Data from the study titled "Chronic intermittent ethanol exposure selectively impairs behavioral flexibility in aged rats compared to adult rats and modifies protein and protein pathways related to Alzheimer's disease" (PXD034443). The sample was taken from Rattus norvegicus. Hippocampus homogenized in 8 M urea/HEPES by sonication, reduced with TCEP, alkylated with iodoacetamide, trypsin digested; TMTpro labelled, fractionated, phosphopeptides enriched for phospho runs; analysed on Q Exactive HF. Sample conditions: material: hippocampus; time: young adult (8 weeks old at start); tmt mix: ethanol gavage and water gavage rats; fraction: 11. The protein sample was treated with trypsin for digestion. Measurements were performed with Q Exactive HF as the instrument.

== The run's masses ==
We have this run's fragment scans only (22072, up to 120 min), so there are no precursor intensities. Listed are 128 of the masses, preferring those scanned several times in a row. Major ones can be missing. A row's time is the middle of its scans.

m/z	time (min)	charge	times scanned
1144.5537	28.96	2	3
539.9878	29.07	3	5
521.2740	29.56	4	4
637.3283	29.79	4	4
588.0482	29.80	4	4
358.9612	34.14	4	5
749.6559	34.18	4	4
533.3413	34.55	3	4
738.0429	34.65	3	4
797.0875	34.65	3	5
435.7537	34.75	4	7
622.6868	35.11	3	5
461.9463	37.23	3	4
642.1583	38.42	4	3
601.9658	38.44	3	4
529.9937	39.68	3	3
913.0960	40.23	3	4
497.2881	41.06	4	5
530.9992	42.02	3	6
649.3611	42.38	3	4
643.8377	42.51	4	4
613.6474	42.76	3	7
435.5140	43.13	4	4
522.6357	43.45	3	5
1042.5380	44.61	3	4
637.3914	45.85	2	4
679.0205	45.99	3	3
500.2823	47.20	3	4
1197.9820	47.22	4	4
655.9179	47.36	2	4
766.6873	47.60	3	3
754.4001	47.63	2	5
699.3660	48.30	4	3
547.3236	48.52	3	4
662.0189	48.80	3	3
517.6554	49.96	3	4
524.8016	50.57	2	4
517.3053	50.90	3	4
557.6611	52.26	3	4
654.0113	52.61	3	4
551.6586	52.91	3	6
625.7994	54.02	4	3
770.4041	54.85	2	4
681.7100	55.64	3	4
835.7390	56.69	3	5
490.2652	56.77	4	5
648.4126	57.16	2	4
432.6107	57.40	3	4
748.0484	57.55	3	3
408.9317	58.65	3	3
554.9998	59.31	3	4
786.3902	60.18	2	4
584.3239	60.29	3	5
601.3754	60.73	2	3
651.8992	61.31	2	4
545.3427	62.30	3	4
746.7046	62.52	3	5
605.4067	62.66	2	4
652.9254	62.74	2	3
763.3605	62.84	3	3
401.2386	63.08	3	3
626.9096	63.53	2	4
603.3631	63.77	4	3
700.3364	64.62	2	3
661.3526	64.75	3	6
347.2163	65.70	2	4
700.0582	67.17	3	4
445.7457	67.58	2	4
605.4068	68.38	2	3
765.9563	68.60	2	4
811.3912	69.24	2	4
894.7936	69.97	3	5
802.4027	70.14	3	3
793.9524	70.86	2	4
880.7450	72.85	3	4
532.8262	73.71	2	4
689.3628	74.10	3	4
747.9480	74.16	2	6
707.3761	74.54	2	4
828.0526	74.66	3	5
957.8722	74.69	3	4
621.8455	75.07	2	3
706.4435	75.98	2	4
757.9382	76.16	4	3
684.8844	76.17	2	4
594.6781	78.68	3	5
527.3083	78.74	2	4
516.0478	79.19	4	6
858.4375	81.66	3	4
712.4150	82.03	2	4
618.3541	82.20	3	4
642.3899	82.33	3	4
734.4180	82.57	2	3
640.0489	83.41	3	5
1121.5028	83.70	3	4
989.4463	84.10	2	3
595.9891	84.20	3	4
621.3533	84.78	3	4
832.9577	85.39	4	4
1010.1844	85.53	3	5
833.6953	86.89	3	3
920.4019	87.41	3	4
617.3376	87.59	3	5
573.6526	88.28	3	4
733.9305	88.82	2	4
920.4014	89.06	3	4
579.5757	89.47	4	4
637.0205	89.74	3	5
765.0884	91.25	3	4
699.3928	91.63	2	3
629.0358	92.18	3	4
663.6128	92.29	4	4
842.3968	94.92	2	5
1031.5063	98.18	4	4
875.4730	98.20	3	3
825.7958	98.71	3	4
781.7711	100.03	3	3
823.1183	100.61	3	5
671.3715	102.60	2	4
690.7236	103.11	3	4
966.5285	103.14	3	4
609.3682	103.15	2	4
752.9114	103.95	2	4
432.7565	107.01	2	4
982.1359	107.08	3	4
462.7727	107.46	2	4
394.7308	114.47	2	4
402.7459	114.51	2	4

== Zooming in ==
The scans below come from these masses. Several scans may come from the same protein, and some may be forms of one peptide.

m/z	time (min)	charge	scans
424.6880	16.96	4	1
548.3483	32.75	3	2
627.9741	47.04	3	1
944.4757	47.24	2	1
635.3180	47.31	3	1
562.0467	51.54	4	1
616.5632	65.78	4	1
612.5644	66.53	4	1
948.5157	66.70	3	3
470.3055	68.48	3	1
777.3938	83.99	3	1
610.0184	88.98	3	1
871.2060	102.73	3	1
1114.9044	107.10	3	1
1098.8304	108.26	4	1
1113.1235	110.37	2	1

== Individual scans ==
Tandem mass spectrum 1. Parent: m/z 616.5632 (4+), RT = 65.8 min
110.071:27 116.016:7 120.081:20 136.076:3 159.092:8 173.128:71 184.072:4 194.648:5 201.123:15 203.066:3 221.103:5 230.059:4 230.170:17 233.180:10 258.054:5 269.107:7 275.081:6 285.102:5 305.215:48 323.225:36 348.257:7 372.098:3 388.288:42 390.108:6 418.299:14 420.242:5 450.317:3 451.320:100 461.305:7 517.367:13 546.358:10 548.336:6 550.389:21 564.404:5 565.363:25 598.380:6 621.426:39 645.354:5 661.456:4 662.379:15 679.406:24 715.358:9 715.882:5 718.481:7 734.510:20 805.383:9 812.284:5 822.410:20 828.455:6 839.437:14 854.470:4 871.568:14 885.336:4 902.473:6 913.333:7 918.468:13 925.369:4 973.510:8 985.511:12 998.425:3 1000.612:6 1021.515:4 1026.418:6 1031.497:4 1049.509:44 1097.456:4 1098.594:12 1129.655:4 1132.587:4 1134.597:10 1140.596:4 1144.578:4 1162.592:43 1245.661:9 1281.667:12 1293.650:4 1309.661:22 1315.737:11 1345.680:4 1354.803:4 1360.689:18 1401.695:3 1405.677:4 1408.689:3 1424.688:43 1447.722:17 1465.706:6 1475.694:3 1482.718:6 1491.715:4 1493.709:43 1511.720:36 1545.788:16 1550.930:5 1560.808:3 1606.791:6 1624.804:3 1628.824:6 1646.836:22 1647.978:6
Peaks accounted for: 451.320 = y1 | 565.363 = y2 | 679.406 = y3 | 839.437 = y4 | 805.383 = b4 | 918.468 = b5 | 1049.509 = b6 | 1162.592 = b7 | 1309.661 = b8 | 1424.688 = b9 | 1511.720 = b10 | 1624.804 = b11 | 548.336 = y2-NH3 | 662.379 = y3-NH3 | 822.410 = y4-NH3 | 854.470 = b5-CH4SO | 985.511 = b6-CH4SO | 1031.497 = b6-H2O | 1098.594 = b7-CH4SO | 1144.578 = b7-H2O | 1245.661 = b8-CH4SO | 1360.689 = b9-CH4SO | 1447.722 = b10-CH4SO | 1493.709 = b10-H2O | 1560.808 = b11-CH4SO | 1606.791 = b11-H2O | 1021.515 = a6 | 1134.597 = a7 | 1281.667 = a8 | 173.128 = internal SL-CO | 201.123 = internal SL | 203.066 = internal DS | 275.081 = internal C[Carbamidomethyl]N | 110.071 = immonium H | 120.081 = immonium F | 305.215 = cleaved tag
Candidate sequences:
1. [TMTpro]-M[Oxidation]HESLMLFDSIC[Carbamidomethyl]NNK[TMTpro], 0.90

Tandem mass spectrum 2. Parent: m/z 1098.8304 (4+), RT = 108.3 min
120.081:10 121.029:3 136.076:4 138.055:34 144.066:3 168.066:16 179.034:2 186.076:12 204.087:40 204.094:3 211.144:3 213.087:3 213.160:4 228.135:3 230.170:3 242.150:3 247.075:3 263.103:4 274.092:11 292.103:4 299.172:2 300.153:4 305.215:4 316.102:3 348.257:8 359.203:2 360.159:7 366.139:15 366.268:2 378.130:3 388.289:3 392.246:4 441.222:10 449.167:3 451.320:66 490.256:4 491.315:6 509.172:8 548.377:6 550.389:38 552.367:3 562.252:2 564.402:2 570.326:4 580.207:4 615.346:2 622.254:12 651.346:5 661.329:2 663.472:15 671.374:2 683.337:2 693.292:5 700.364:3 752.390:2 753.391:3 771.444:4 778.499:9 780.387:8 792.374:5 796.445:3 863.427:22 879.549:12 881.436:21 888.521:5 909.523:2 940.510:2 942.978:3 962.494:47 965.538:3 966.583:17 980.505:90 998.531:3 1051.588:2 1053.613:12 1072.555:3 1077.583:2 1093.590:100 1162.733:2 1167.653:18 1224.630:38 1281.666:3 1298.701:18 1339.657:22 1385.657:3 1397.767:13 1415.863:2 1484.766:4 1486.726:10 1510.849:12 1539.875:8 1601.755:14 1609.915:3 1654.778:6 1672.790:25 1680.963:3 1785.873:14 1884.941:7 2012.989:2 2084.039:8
Peaks accounted for: 451.320 = y1 | 550.389 = y2 | 663.472 = y3 | 778.499 = y4 | 879.549 = y5 | 966.583 = y6 | 1053.613 = y7 | 1167.653 = y8 | 1298.701 = y9 | 1397.767 = y10 | 1510.849 = y11 | 1609.915 = y12 | 1680.963 = y13 | 392.246 = b1 | 491.315 = b2 | 651.346 = b3 | 780.387 = b4 | 881.436 = b5 | 980.505 = b6 | 1093.590 = b7 | 1224.630 = b8 | 1339.657 = b9 | 1486.726 = b10 | 1601.755 = b11 | 1672.790 = b12 | 1785.873 = b13 | 1884.941 = b14 | 2012.989 = b15 | 2084.039 = b16 | 1281.666 = y9-NH3 | 863.427 = b5-H2O | 962.494 = b6-H2O | 1654.778 = b12-H2O | 752.390 = a4 | 213.160 = internal VL | 228.135 = internal VQ | 242.150 = internal AAV | 247.075 = internal MD | 263.103 = internal DF | 299.172 = internal VQA | 360.159 = internal LMD | 378.130 = internal DFD | 449.167 = internal DFDA | 509.172 = internal MDFD | 120.081 = immonium F | 305.215 = cleaved tag
Candidate sequences:
1. [TMTpro]-SVC[Carbamidomethyl]ETVLMDFDALVQAQTGLGTAAVIVMNSSTDIVK[TMTpro], 0.99

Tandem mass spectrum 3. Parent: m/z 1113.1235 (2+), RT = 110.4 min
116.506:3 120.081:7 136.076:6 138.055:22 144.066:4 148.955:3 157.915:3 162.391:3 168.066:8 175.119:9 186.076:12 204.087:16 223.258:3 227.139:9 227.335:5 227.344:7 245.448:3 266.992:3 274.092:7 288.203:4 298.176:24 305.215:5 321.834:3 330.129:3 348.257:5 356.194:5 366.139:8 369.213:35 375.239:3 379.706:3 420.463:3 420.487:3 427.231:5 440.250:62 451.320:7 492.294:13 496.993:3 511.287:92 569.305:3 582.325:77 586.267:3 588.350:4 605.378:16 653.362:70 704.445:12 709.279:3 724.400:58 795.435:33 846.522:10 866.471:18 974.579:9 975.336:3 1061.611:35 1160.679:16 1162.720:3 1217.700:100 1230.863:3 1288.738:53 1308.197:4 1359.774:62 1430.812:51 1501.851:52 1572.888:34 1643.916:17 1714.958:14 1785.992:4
Peaks accounted for: 175.119 = y1 | 288.203 = y2 | 492.294 = y4 | 605.378 = y5 | 704.445 = y6 | 846.522 = y8 | 974.579 = y9 | 1061.611 = y10 | 1160.679 = y11 | 1217.700 = y12 | 1288.738 = y13 | 1359.774 = y14 | 1430.812 = y15 | 1501.851 = y16 | 1572.888 = y17 | 1643.916 = y18 | 1714.958 = y19 | 1785.992 = y20 | 227.139 = b2 | 298.176 = b3 | 369.213 = b4 | 440.250 = b5 | 511.287 = b6 | 582.325 = b7 | 653.362 = b8 | 724.400 = b9 | 795.435 = b10 | 866.471 = b11 | 588.350 = y5-NH3 | 120.081 = immonium F
Candidate sequences:
1. [Acetyl]-ALAAAAAAAAAAAGVSQAAVLGFLR, 0.99

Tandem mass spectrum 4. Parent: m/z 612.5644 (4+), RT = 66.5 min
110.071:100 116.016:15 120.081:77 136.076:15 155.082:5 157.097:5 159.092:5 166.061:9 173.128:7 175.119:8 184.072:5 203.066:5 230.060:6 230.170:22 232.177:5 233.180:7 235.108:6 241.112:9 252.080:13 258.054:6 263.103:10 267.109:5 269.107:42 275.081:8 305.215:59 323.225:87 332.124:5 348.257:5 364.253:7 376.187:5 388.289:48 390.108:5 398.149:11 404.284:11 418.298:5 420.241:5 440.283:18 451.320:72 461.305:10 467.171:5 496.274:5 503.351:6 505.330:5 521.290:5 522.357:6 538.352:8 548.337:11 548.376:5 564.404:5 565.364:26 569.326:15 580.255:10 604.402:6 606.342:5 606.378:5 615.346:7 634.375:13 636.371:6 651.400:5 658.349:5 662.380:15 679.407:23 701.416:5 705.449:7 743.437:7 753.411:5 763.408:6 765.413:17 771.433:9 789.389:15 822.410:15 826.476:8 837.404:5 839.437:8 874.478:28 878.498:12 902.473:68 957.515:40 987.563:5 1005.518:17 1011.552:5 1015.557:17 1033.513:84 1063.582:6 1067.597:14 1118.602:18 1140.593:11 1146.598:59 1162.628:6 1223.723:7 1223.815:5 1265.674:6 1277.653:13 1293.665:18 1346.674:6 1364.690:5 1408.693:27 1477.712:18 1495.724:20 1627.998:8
Relative to scan 1, the neutral mass is about 16.00 Da lighter. The peaks in common include that scan's y1, y2, y3 and y4. Moved by the same mass: scan 1's b4 to 789.389, b5 to 902.473, b6 to 1033.513, b7 to 1146.598, b8 to 1293.665.
Peaks accounted for: 451.320 = y1 | 565.364 = y2 | 679.407 = y3 | 839.437 = y4 | 789.389 = b4 | 902.473 = b5 | 1033.513 = b6 | 1146.598 = b7 | 1293.665 = b8 | 1408.693 = b9 | 1495.724 = b10 | 548.337 = y2-NH3 | 662.380 = y3-NH3 | 822.410 = y4-NH3 | 1477.712 = b10-H2O | 874.478 = a5 | 1005.518 = a6 | 1118.602 = a7 | 1265.674 = a8 | 203.066 = internal DS | 235.108 = internal FD-CO | 263.103 = internal FD | 267.109 = internal HE | 275.081 = internal C[Carbamidomethyl]N | 376.187 = internal LFD | 110.071 = immonium H | 120.081 = immonium F | 305.215 = cleaved tag
Candidate sequences:
1. [TMTpro]-MHESLMLFDSIC[Carbamidomethyl]NNK[TMTpro], 0.99

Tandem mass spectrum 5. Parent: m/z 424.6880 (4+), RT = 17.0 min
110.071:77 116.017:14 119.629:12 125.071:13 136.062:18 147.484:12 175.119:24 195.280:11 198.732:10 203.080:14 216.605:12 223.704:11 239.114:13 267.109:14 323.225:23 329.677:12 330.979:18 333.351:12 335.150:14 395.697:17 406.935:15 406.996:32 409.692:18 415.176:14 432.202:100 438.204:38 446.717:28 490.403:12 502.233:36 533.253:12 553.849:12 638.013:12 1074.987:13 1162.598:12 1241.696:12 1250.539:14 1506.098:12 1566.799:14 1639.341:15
Peaks accounted for: 175.119 = y1 | 335.150 = y2 | 432.202 = y3 | 216.605 = y3++ | 533.253 = y4 | 329.677 = b3++ | 409.692 = b4++ | 438.204 = b5++ | 502.233 = b6++ | 415.176 = y3-NH3 | 110.071 = immonium H
Candidate sequences:
1. [TMTpro]-HESC[Carbamidomethyl]GQC[Carbamidomethyl]TPC[Carbamidomethyl]R, 0.99

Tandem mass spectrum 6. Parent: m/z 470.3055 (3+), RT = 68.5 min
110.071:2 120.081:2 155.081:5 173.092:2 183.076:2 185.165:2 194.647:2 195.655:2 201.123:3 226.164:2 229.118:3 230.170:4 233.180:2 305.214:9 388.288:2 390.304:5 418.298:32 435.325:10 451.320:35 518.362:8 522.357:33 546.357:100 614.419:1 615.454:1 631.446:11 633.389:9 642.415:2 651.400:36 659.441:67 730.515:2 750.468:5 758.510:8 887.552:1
Peaks accounted for: 451.320 = y1 | 226.164 = y1++ | 522.357 = y2 | 651.400 = y3 | 750.468 = y4 | 418.298 = b1 | 546.357 = b2 | 659.441 = b3 | 758.510 = b4 | 887.552 = b5 | 633.389 = y3-H2O | 642.415 = b3-NH3 | 390.304 = a1 | 518.362 = a2 | 631.446 = a3 | 730.515 = a4 | 201.123 = internal VE-CO | 229.118 = internal VE | 305.214 = cleaved tag
Candidate sequences:
1. [TMTpro]-LQLVEAK[TMTpro], 0.99

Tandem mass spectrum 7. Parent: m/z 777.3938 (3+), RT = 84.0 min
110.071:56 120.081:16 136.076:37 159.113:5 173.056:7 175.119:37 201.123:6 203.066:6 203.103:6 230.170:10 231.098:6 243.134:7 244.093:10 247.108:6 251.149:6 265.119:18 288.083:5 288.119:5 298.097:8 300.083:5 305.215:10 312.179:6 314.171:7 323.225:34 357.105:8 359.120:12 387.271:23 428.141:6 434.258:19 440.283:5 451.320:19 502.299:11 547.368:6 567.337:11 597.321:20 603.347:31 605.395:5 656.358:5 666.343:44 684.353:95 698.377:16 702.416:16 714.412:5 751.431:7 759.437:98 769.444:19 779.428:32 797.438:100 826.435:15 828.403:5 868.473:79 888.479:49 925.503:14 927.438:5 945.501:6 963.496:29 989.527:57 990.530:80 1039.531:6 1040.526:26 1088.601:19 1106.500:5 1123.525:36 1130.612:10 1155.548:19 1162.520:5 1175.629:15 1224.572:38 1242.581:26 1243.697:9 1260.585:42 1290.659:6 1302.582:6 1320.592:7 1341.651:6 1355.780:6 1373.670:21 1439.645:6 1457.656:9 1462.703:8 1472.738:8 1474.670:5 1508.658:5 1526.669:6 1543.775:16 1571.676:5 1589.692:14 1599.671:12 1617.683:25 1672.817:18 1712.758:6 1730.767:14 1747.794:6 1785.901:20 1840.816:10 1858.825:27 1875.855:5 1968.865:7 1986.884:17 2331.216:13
Peaks accounted for: 175.119 = y1 | 387.271 = y3 | 502.299 = y4 | 603.347 = y5 | 702.416 = y6 | 759.437 = y7 | 888.479 = y8 | 989.527 = y9 | 1088.601 = y10 | 1175.629 = y11 | 1290.659 = y12 | 1462.703 = y14 | 434.258 = b1 | 597.321 = b2 | 684.353 = b3 | 797.438 = b4 | 868.473 = b5 | 925.503 = b6 | 1040.526 = b7 | 1155.548 = b8 | 1242.581 = b9 | 1341.651 = b10 | 666.343 = b3-H2O | 779.428 = b4-H2O | 1224.572 = b9-H2O | 656.358 = a3 | 769.444 = a4 | 173.056 = internal GD | 201.123 = internal SI | 203.066 = internal DS | 203.103 = internal TE-CO | 231.098 = internal TE | 244.093 = internal AGD | 288.083 = internal GDD | 288.119 = internal TEG | 359.120 = internal AGDD | 136.076 = immonium Y | 305.215 = cleaved tag
Candidate sequences:
1. [TMTpro]-EYSIAGDDSVTEGVTDLVR, 0.99

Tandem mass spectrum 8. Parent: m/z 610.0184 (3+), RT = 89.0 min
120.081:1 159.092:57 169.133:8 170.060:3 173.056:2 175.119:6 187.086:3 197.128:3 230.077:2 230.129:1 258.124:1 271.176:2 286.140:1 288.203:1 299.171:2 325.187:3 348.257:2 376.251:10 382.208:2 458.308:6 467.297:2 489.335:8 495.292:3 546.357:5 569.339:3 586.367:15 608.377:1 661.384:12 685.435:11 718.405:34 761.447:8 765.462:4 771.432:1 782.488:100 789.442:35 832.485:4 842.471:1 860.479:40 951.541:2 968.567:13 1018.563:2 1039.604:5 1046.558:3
Peaks accounted for: 175.119 = y1 | 288.203 = y2 | 458.308 = y4 | 586.367 = y5 | 685.435 = y6 | 782.488 = y7 | 968.567 = y8 | 1039.604 = y9 | 376.251 = b1 | 489.335 = b2 | 546.357 = b3 | 661.384 = b4 | 718.405 = b5 | 789.442 = b6 | 860.479 = b7 | 1046.558 = b8 | 271.176 = y2-NH3 | 569.339 = y5-NH3 | 765.462 = y7-NH3 | 951.541 = y8-NH3 | 771.432 = b6-H2O | 842.471 = b7-H2O | 348.257 = a1 | 761.447 = a6 | 832.485 = a7 | 1018.563 = a8 | 169.133 = internal PV-CO | 173.056 = internal GD | 197.128 = internal PV | 230.077 = internal GDG | 230.129 = internal AW-CO | 258.124 = internal AW | 286.140 = internal LGD | 299.171 = internal QGL | 325.187 = internal PVQ | 382.208 = internal PVQG | 495.292 = internal PVQGL | 608.377 = internal PVQGLI | 159.092 = immonium W
Candidate sequences:
1. [TMTpro]-ALGDGAAWPVQGLIR, 0.99

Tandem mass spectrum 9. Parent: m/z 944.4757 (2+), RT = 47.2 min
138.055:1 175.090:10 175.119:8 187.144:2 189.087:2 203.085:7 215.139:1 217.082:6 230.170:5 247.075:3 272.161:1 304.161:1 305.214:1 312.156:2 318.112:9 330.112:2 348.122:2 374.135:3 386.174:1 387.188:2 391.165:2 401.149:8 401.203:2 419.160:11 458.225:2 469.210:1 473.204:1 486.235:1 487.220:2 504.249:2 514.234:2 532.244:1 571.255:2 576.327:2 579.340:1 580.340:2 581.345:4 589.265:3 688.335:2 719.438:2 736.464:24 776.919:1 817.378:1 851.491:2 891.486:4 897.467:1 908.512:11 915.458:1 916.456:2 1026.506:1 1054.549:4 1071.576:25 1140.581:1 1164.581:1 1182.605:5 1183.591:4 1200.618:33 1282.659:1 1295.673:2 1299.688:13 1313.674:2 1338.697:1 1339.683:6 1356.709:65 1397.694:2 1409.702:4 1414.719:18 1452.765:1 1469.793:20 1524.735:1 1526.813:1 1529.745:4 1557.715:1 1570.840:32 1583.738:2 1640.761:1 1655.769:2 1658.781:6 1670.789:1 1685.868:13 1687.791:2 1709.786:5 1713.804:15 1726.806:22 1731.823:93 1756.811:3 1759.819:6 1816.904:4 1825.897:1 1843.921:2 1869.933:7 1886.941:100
Peaks accounted for: 175.119 = y1 | 304.161 = y2 | 736.464 = y3 | 851.491 = y4 | 908.512 = y5 | 1071.576 = y6 | 1200.618 = y7 | 1299.688 = y8 | 1356.709 = y9 | 1469.793 = y10 | 1570.840 = y11 | 1685.868 = y12 | 1816.904 = y13 | 203.085 = b2 | 318.112 = b3 | 419.160 = b4 | 532.244 = b5 | 589.265 = b6 | 688.335 = b7 | 817.378 = b8 | 719.438 = y3-NH3 | 891.486 = y5-NH3 | 1054.549 = y6-NH3 | 1182.605 = y7-H2O | 1183.591 = y7-NH3 | 1282.659 = y8-NH3 | 1338.697 = y9-H2O | 1339.683 = y9-NH3 | 1452.765 = y10-NH3 | 776.919 = y11-H2O++ | 401.149 = b4-H2O | 514.234 = b5-H2O | 571.255 = b6-H2O | 175.090 = a2 | 391.165 = a4 | 504.249 = a5 | 187.144 = internal TL-CO | 189.087 = internal DT-CO | 215.139 = internal TL | 217.082 = internal DT | 247.075 = internal MD | 272.161 = internal TLG | 330.112 = internal MDT-H2O | 348.122 = internal MDT | 387.188 = internal DTLG | 305.214 = cleaved tag
Candidate sequences:
1. AMDTLGVEYGDK[TMTpro]ER, 0.99

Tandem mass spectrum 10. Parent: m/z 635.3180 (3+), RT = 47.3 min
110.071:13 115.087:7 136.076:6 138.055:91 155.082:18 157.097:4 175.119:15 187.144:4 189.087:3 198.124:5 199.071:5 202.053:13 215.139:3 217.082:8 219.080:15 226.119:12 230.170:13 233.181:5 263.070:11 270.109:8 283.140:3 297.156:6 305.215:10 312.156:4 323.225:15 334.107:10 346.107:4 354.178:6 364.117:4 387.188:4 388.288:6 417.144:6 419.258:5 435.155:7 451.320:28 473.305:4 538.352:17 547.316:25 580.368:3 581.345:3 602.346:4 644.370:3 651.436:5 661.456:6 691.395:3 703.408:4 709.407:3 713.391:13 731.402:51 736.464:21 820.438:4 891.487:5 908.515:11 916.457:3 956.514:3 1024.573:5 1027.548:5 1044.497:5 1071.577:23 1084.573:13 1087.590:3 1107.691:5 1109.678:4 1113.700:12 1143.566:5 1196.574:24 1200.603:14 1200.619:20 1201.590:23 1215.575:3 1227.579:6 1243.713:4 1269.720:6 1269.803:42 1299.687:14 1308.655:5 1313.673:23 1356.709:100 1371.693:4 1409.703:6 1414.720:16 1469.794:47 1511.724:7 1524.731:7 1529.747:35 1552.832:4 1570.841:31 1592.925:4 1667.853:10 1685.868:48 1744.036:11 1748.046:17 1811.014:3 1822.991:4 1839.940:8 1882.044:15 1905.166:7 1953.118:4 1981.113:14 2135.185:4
Compared with scan 9, the neutral mass is about 16.00 Da heavier. Shared peaks include that scan's y5, y6, y7, y8, y9, y10, y11 and y12. Moved by the same mass: that scan's b2 to 219.080, b3 to 334.107, b4 to 435.155.
Peaks accounted for: 175.119 = y1 | 736.464 = y3 | 908.515 = y5 | 1071.577 = y6 | 1200.619 = y7 | 1299.687 = y8 | 1356.709 = y9 | 1469.794 = y10 | 1570.841 = y11 | 1685.868 = y12 | 219.080 = b2 | 334.107 = b3 | 435.155 = b4 | 891.487 = y5-NH3 | 1552.832 = y11-H2O | 1667.853 = y12-H2O | 155.082 = b2-CH4SO | 270.109 = b3-CH4SO | 417.144 = b4-H2O | 346.107 = internal M[Oxidation]DT-H2O | 364.117 = internal M[Oxidation]DT | 387.188 = internal DTLG | 136.076 = immonium Y | 305.215 = cleaved tag
Candidate sequences:
1. AM[Oxidation]DTLGVEYGDK[TMTpro]ER, 0.99

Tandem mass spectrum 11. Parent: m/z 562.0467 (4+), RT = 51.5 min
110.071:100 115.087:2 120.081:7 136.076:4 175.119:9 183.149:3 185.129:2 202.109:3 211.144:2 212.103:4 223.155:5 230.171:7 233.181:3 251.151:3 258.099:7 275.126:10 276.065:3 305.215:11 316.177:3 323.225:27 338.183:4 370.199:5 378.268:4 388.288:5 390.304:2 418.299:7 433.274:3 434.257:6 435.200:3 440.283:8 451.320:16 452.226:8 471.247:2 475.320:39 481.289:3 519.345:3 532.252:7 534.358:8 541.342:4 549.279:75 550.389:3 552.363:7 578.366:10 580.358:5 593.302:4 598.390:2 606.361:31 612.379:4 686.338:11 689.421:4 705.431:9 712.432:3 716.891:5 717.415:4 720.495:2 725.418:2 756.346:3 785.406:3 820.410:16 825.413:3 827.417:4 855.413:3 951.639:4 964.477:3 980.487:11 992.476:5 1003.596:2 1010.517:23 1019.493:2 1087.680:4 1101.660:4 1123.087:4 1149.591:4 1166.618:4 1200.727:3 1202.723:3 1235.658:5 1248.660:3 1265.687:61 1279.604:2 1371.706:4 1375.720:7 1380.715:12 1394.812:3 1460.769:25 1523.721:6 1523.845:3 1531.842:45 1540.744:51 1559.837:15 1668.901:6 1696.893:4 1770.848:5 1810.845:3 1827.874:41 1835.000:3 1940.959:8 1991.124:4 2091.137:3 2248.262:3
Peaks accounted for: 175.119 = y1 | 338.183 = y2 | 452.226 = y3 | 549.279 = y4 | 686.338 = y5 | 785.406 = y6 | 1010.517 = y8 | 1166.618 = y9 | 1265.687 = y10 | 1380.715 = y11 | 1540.744 = y12 | 820.410 = y13++ | 1770.848 = y14 | 1827.874 = y15 | 418.299 = b1 | 475.320 = b2 | 606.361 = b3 | 705.431 = b4 | 980.487 = b6 | 1235.658 = b8 | 1460.769 = b10 | 1559.837 = b11 | 1696.893 = b12 | 435.200 = y3-NH3 | 532.252 = y4-NH3 | 1149.591 = y9-NH3 | 1248.660 = y10-NH3 | 1523.721 = y12-NH3 | 1810.845 = y15-NH3 | 390.304 = a1 | 578.366 = a3 | 1531.842 = a11 | 1668.901 = a12 | 1123.087 = prec++ | 212.103 = internal PN | 276.065 = internal C[Carbamidomethyl]D | 481.289 = internal VRPQ | 110.071 = immonium H | 136.076 = immonium Y | 305.215 = cleaved tag
Candidate sequences:
1. [TMTpro]-LGMVC[Carbamidomethyl]DVRPQVHPNYR, 0.99

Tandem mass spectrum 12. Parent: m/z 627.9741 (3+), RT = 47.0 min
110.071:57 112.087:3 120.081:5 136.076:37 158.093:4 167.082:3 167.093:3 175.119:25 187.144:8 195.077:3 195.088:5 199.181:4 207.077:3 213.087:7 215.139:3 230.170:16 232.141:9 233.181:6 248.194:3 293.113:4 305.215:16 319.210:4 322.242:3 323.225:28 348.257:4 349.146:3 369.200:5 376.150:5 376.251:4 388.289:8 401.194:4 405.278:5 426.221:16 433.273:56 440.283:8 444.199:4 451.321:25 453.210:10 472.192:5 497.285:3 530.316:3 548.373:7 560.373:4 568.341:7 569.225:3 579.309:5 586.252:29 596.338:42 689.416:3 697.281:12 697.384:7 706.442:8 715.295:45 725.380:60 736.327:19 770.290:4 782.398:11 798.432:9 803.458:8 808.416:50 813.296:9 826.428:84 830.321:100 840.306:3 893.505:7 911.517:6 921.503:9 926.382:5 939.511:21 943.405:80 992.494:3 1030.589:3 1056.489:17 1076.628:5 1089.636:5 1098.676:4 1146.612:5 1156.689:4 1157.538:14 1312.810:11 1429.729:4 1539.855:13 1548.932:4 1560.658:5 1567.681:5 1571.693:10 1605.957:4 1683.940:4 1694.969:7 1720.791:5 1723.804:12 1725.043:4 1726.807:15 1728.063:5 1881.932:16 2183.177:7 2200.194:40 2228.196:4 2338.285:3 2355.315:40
Peaks accounted for: 175.119 = y1 | 232.141 = y2 | 369.200 = y3 | 426.221 = y4 | 586.252 = y5 | 715.295 = y6 | 830.321 = y7 | 943.405 = y8 | 1056.489 = y9 | 1157.538 = y10 | 433.273 = b1 | 596.338 = b2 | 725.380 = b3 | 826.428 = b4 | 939.511 = b5 | 158.093 = y1-NH3 | 569.225 = y5-NH3 | 697.281 = y6-H2O | 349.146 = y6-H2O++ | 813.296 = y7-NH3 | 926.382 = y8-NH3 | 579.309 = b2-NH3 | 808.416 = b4-H2O | 921.503 = b5-H2O | 405.278 = a1 | 568.341 = a2 | 697.384 = a3 | 798.432 = a4 | 911.517 = a5 | 167.093 = internal GH-CO | 187.144 = internal TI-CO | 195.088 = internal GH | 215.139 = internal TI | 293.113 = internal YE | 110.071 = immonium H | 112.087 = immonium R-NH3 | 136.076 = immonium Y | 305.215 = cleaved tag
Candidate sequences:
1. [TMTpro]-QYETIIDEC[Carbamidomethyl]GHGR, 0.99

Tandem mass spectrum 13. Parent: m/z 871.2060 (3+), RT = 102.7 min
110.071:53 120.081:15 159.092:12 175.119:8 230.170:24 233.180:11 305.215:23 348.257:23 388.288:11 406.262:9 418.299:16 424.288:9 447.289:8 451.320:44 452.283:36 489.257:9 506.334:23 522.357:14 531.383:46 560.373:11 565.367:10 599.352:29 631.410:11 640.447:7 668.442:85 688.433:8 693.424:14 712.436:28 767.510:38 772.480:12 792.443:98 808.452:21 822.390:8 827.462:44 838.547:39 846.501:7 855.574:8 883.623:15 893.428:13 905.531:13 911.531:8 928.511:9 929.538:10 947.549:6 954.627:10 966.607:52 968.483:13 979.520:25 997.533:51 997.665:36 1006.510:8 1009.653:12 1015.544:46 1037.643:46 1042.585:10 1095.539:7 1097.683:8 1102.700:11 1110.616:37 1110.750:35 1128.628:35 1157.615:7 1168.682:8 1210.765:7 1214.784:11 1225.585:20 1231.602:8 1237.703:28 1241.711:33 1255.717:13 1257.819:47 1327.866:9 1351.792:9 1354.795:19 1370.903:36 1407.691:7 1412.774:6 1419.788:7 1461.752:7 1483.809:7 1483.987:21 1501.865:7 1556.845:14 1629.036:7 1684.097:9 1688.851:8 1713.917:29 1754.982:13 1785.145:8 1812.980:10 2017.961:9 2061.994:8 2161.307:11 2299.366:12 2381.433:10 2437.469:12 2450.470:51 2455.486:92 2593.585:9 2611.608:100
Peaks accounted for: 451.320 = y1 | 883.623 = y2 | 997.665 = y3 | 1110.750 = y4 | 1257.819 = y5 | 1370.903 = y6 | 1483.987 = y7 | 1684.097 = y9 | 1785.145 = y10 | 452.283 = b1 | 599.352 = b2 | 712.436 = b3 | 827.462 = b4 | 928.511 = b5 | 1015.544 = b6 | 1128.628 = b7 | 1241.711 = b8 | 1354.795 = b9 | 1501.865 = b10 | 2161.307 = b13 | 997.533 = b6-H2O | 1110.616 = b7-H2O | 424.288 = a1 | 2611.608 = prec | 120.081 = immonium F | 305.215 = cleaved tag
Candidate sequences:
1. [TMTpro]-FFIDTSIILFLNK[TMTpro]K[TMTpro], 0.99
Probably mixed in: [TMTpro]-IIHVAQAMSLTEDVLAAALADHLPEDK[TMTpro], charge 4, m/z 870.73; its peaks: 531.383 = b2 | 668.442 = b3 | 767.510 = b4 | 792.443 = y4 | 838.547 = b5 | 905.531 = y5 | 966.607 = b6 | 1037.643 = b7 | 1042.585 = y6 | 1157.615 = y7 | 1168.682 = b8 | 1255.717 = b9 | 1412.774 = y10 | 1483.809 = y11 | 1713.917 = b13 | 1812.980 = b14

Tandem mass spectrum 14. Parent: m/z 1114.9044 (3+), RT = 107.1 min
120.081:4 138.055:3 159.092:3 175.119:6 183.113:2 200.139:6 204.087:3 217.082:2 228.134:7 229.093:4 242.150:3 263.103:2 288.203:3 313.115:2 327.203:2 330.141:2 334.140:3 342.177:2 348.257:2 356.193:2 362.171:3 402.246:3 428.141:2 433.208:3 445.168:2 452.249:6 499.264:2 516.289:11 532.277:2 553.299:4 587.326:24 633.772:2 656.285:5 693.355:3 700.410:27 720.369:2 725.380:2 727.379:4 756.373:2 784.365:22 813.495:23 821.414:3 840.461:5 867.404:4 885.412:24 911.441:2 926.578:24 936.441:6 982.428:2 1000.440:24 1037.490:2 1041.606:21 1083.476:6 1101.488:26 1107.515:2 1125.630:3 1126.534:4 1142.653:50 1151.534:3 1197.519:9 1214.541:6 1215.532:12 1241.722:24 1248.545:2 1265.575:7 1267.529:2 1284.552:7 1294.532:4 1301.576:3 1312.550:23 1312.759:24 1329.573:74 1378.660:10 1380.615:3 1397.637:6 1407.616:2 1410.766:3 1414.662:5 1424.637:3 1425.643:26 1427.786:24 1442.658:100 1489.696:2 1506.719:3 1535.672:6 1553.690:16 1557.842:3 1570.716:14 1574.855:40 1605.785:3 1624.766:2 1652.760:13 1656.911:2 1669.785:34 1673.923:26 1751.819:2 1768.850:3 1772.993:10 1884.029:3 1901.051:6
Peaks accounted for: 175.119 = y1 | 288.203 = y2 | 402.246 = y3 | 516.289 = y4 | 587.326 = y5 | 700.410 = y6 | 813.495 = y7 | 926.578 = y8 | 1041.606 = y9 | 1142.653 = y10 | 1241.722 = y11 | 1312.759 = y12 | 1427.786 = y13 | 1574.855 = y14 | 1673.923 = y15 | 1772.993 = y16 | 1901.051 = y17 | 452.249 = b1 | 553.299 = b2 | 784.365 = b4 | 885.412 = b5 | 1000.440 = b6 | 1101.488 = b7 | 1215.532 = b8 | 1329.573 = b9 | 1442.658 = b10 | 1570.716 = b11 | 1669.785 = b12 | 1768.850 = b13 | 499.264 = y4-NH3 | 1125.630 = y10-NH3 | 1410.766 = y13-NH3 | 1884.029 = y17-NH3 | 720.369 = b4-CH4SO | 821.414 = b5-CH4SO | 867.404 = b5-H2O | 936.441 = b6-CH4SO | 982.428 = b6-H2O | 1037.490 = b7-CH4SO | 1083.476 = b7-H2O | 1151.534 = b8-CH4SO | 1197.519 = b8-H2O | 1265.575 = b9-CH4SO | 1312.550 = b9-NH3 | 1378.660 = b10-CH4SO | 1424.637 = b10-H2O | 1425.643 = b10-NH3 | 1506.719 = b11-CH4SO | 1553.690 = b11-NH3 | 1605.785 = b12-CH4SO | 1652.760 = b12-NH3 | 1751.819 = b13-NH3 | 756.373 = a4 | 1301.576 = a9 | 1414.662 = a10 | 200.139 = internal NI-CO | 217.082 = internal TD | 228.134 = internal NI | 229.093 = internal NN | 242.150 = internal IQ | 263.103 = internal FD | 327.203 = internal QVV | 330.141 = internal TNN | 334.140 = internal FDA | 342.177 = internal NNI | 356.193 = internal NIQ | 362.171 = internal VFD | 433.208 = internal VFDA | 445.168 = internal DTNN | 120.081 = immonium F
Candidate sequences:
1. [TMTpro]-M[Oxidation]TC[Carbamidomethyl]ATDTNNIQVVFDAVTDIIIANNLR, 0.99

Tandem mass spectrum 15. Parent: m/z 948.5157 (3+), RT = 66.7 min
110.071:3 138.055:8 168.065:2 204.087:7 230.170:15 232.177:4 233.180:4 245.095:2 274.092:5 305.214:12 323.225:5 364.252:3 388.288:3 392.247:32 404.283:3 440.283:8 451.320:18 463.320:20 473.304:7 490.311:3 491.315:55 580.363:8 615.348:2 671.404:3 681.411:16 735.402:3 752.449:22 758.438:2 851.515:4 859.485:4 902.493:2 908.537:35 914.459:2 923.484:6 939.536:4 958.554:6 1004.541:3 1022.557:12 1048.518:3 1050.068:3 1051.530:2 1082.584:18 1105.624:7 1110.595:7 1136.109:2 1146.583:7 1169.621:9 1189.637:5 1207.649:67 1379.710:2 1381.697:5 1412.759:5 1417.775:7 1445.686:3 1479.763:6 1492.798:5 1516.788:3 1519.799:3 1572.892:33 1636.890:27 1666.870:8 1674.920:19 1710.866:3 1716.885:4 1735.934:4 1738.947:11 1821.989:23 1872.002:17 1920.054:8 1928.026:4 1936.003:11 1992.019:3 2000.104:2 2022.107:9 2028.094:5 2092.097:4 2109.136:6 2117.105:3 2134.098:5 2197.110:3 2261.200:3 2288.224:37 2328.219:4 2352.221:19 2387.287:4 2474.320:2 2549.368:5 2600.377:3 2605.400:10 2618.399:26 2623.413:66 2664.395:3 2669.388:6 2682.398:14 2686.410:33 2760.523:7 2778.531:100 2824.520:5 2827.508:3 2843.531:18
Peaks accounted for: none
Candidate sequences: no peptide assigned

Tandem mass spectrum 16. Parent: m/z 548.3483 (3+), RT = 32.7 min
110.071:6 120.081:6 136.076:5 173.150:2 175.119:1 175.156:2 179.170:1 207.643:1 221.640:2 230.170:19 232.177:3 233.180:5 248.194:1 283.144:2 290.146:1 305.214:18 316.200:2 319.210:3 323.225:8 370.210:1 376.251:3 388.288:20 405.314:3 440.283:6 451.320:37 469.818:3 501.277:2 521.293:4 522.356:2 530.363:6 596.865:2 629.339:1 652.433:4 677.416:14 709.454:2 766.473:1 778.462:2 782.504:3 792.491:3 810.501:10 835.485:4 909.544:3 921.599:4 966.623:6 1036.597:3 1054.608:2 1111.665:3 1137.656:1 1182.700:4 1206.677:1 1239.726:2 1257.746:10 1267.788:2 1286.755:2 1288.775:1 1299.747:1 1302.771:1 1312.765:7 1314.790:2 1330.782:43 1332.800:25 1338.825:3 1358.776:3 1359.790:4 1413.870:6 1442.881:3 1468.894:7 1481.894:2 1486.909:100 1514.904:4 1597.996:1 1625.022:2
Peaks accounted for: 451.320 = y1 | 677.416 = y3 | 778.462 = y4 | 835.485 = y5 | 1267.788 = y6 | 376.251 = b1 | 966.623 = b4 | 596.865 = b6++ | 305.214 = cleaved tag
Candidate sequences:
1. [TMTpro]-AK[TMTpro]GTPEK[TMTpro], 0.90

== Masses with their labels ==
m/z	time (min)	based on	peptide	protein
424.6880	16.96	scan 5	[TMTpro]-HESC[Carbamidomethyl]GQC[Carbamidomethyl]TPC[Carbamidomethyl]R	Ndufv1
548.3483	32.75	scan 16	[TMTpro]-AK[TMTpro]GTPEK[TMTpro]	Sv2b
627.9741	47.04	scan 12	[TMTpro]-QYETIIDEC[Carbamidomethyl]GHGR	Sv2b
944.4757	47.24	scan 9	AMDTLGVEYGDK[TMTpro]ER	Gnao1
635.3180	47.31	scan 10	AM[Oxidation]DTLGVEYGDK[TMTpro]ER	Gnao1
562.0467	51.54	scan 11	[TMTpro]-LGMVC[Carbamidomethyl]DVRPQVHPNYR	Atp6v1g2
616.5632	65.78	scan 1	[TMTpro]-M[Oxidation]HESLMLFDSIC[Carbamidomethyl]NNK[TMTpro]	Gnao1
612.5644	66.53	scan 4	[TMTpro]-MHESLMLFDSIC[Carbamidomethyl]NNK[TMTpro]	Gnao1
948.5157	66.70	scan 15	no label	-
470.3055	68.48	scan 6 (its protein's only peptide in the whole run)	[TMTpro]-LQLVEAK[TMTpro]	Rabgap1l (rests on one peptide)
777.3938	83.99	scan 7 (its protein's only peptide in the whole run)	[TMTpro]-EYSIAGDDSVTEGVTDLVR	Sgsm3 (rests on one peptide)
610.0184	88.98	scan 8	[TMTpro]-ALGDGAAWPVQGLIR	Ndufv1
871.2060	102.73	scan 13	[TMTpro]-FFIDTSIILFLNK[TMTpro]K[TMTpro]	Gnao1
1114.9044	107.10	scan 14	[TMTpro]-M[Oxidation]TC[Carbamidomethyl]ATDTNNIQVVFDAVTDIIIANNLR	Gnao1
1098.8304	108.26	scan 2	[TMTpro]-SVC[Carbamidomethyl]ETVLMDFDALVQAQTGLGTAAVIVMNSSTDIVK[TMTpro]	Ndufv1
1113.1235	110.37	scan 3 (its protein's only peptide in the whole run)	[Acetyl]-ALAAAAAAAAAAAGVSQAAVLGFLR	Sosondowah ankyrin repeat domain family member A (A0A8I6A207) (rests on one peptide)

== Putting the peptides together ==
- Scans 1, 4, 9, 10, 13 and 14: 4 peptides of Guanine nucleotide-binding protein G(o) subunit alpha (Gnao1, P59215). These scans cover residues 87-100, 244-272 and 323-349 of its 354 residues.
- Scans 2, 5 and 8: 3 peptides of NADH dehydrogenase [ubiquinone] flavoprotein 1, mitochondrial (Ndufv1, A0A8I6ALF5). These scans cover residues 330-365, 376-386 and 426-440 of its 464 residues.
- Scans 12 and 16: 2 peptides of Synaptic vesicle glycoprotein 2B (Sv2b, Q63564). These scans cover residues 94-106 and 327-333 of its 683 residues.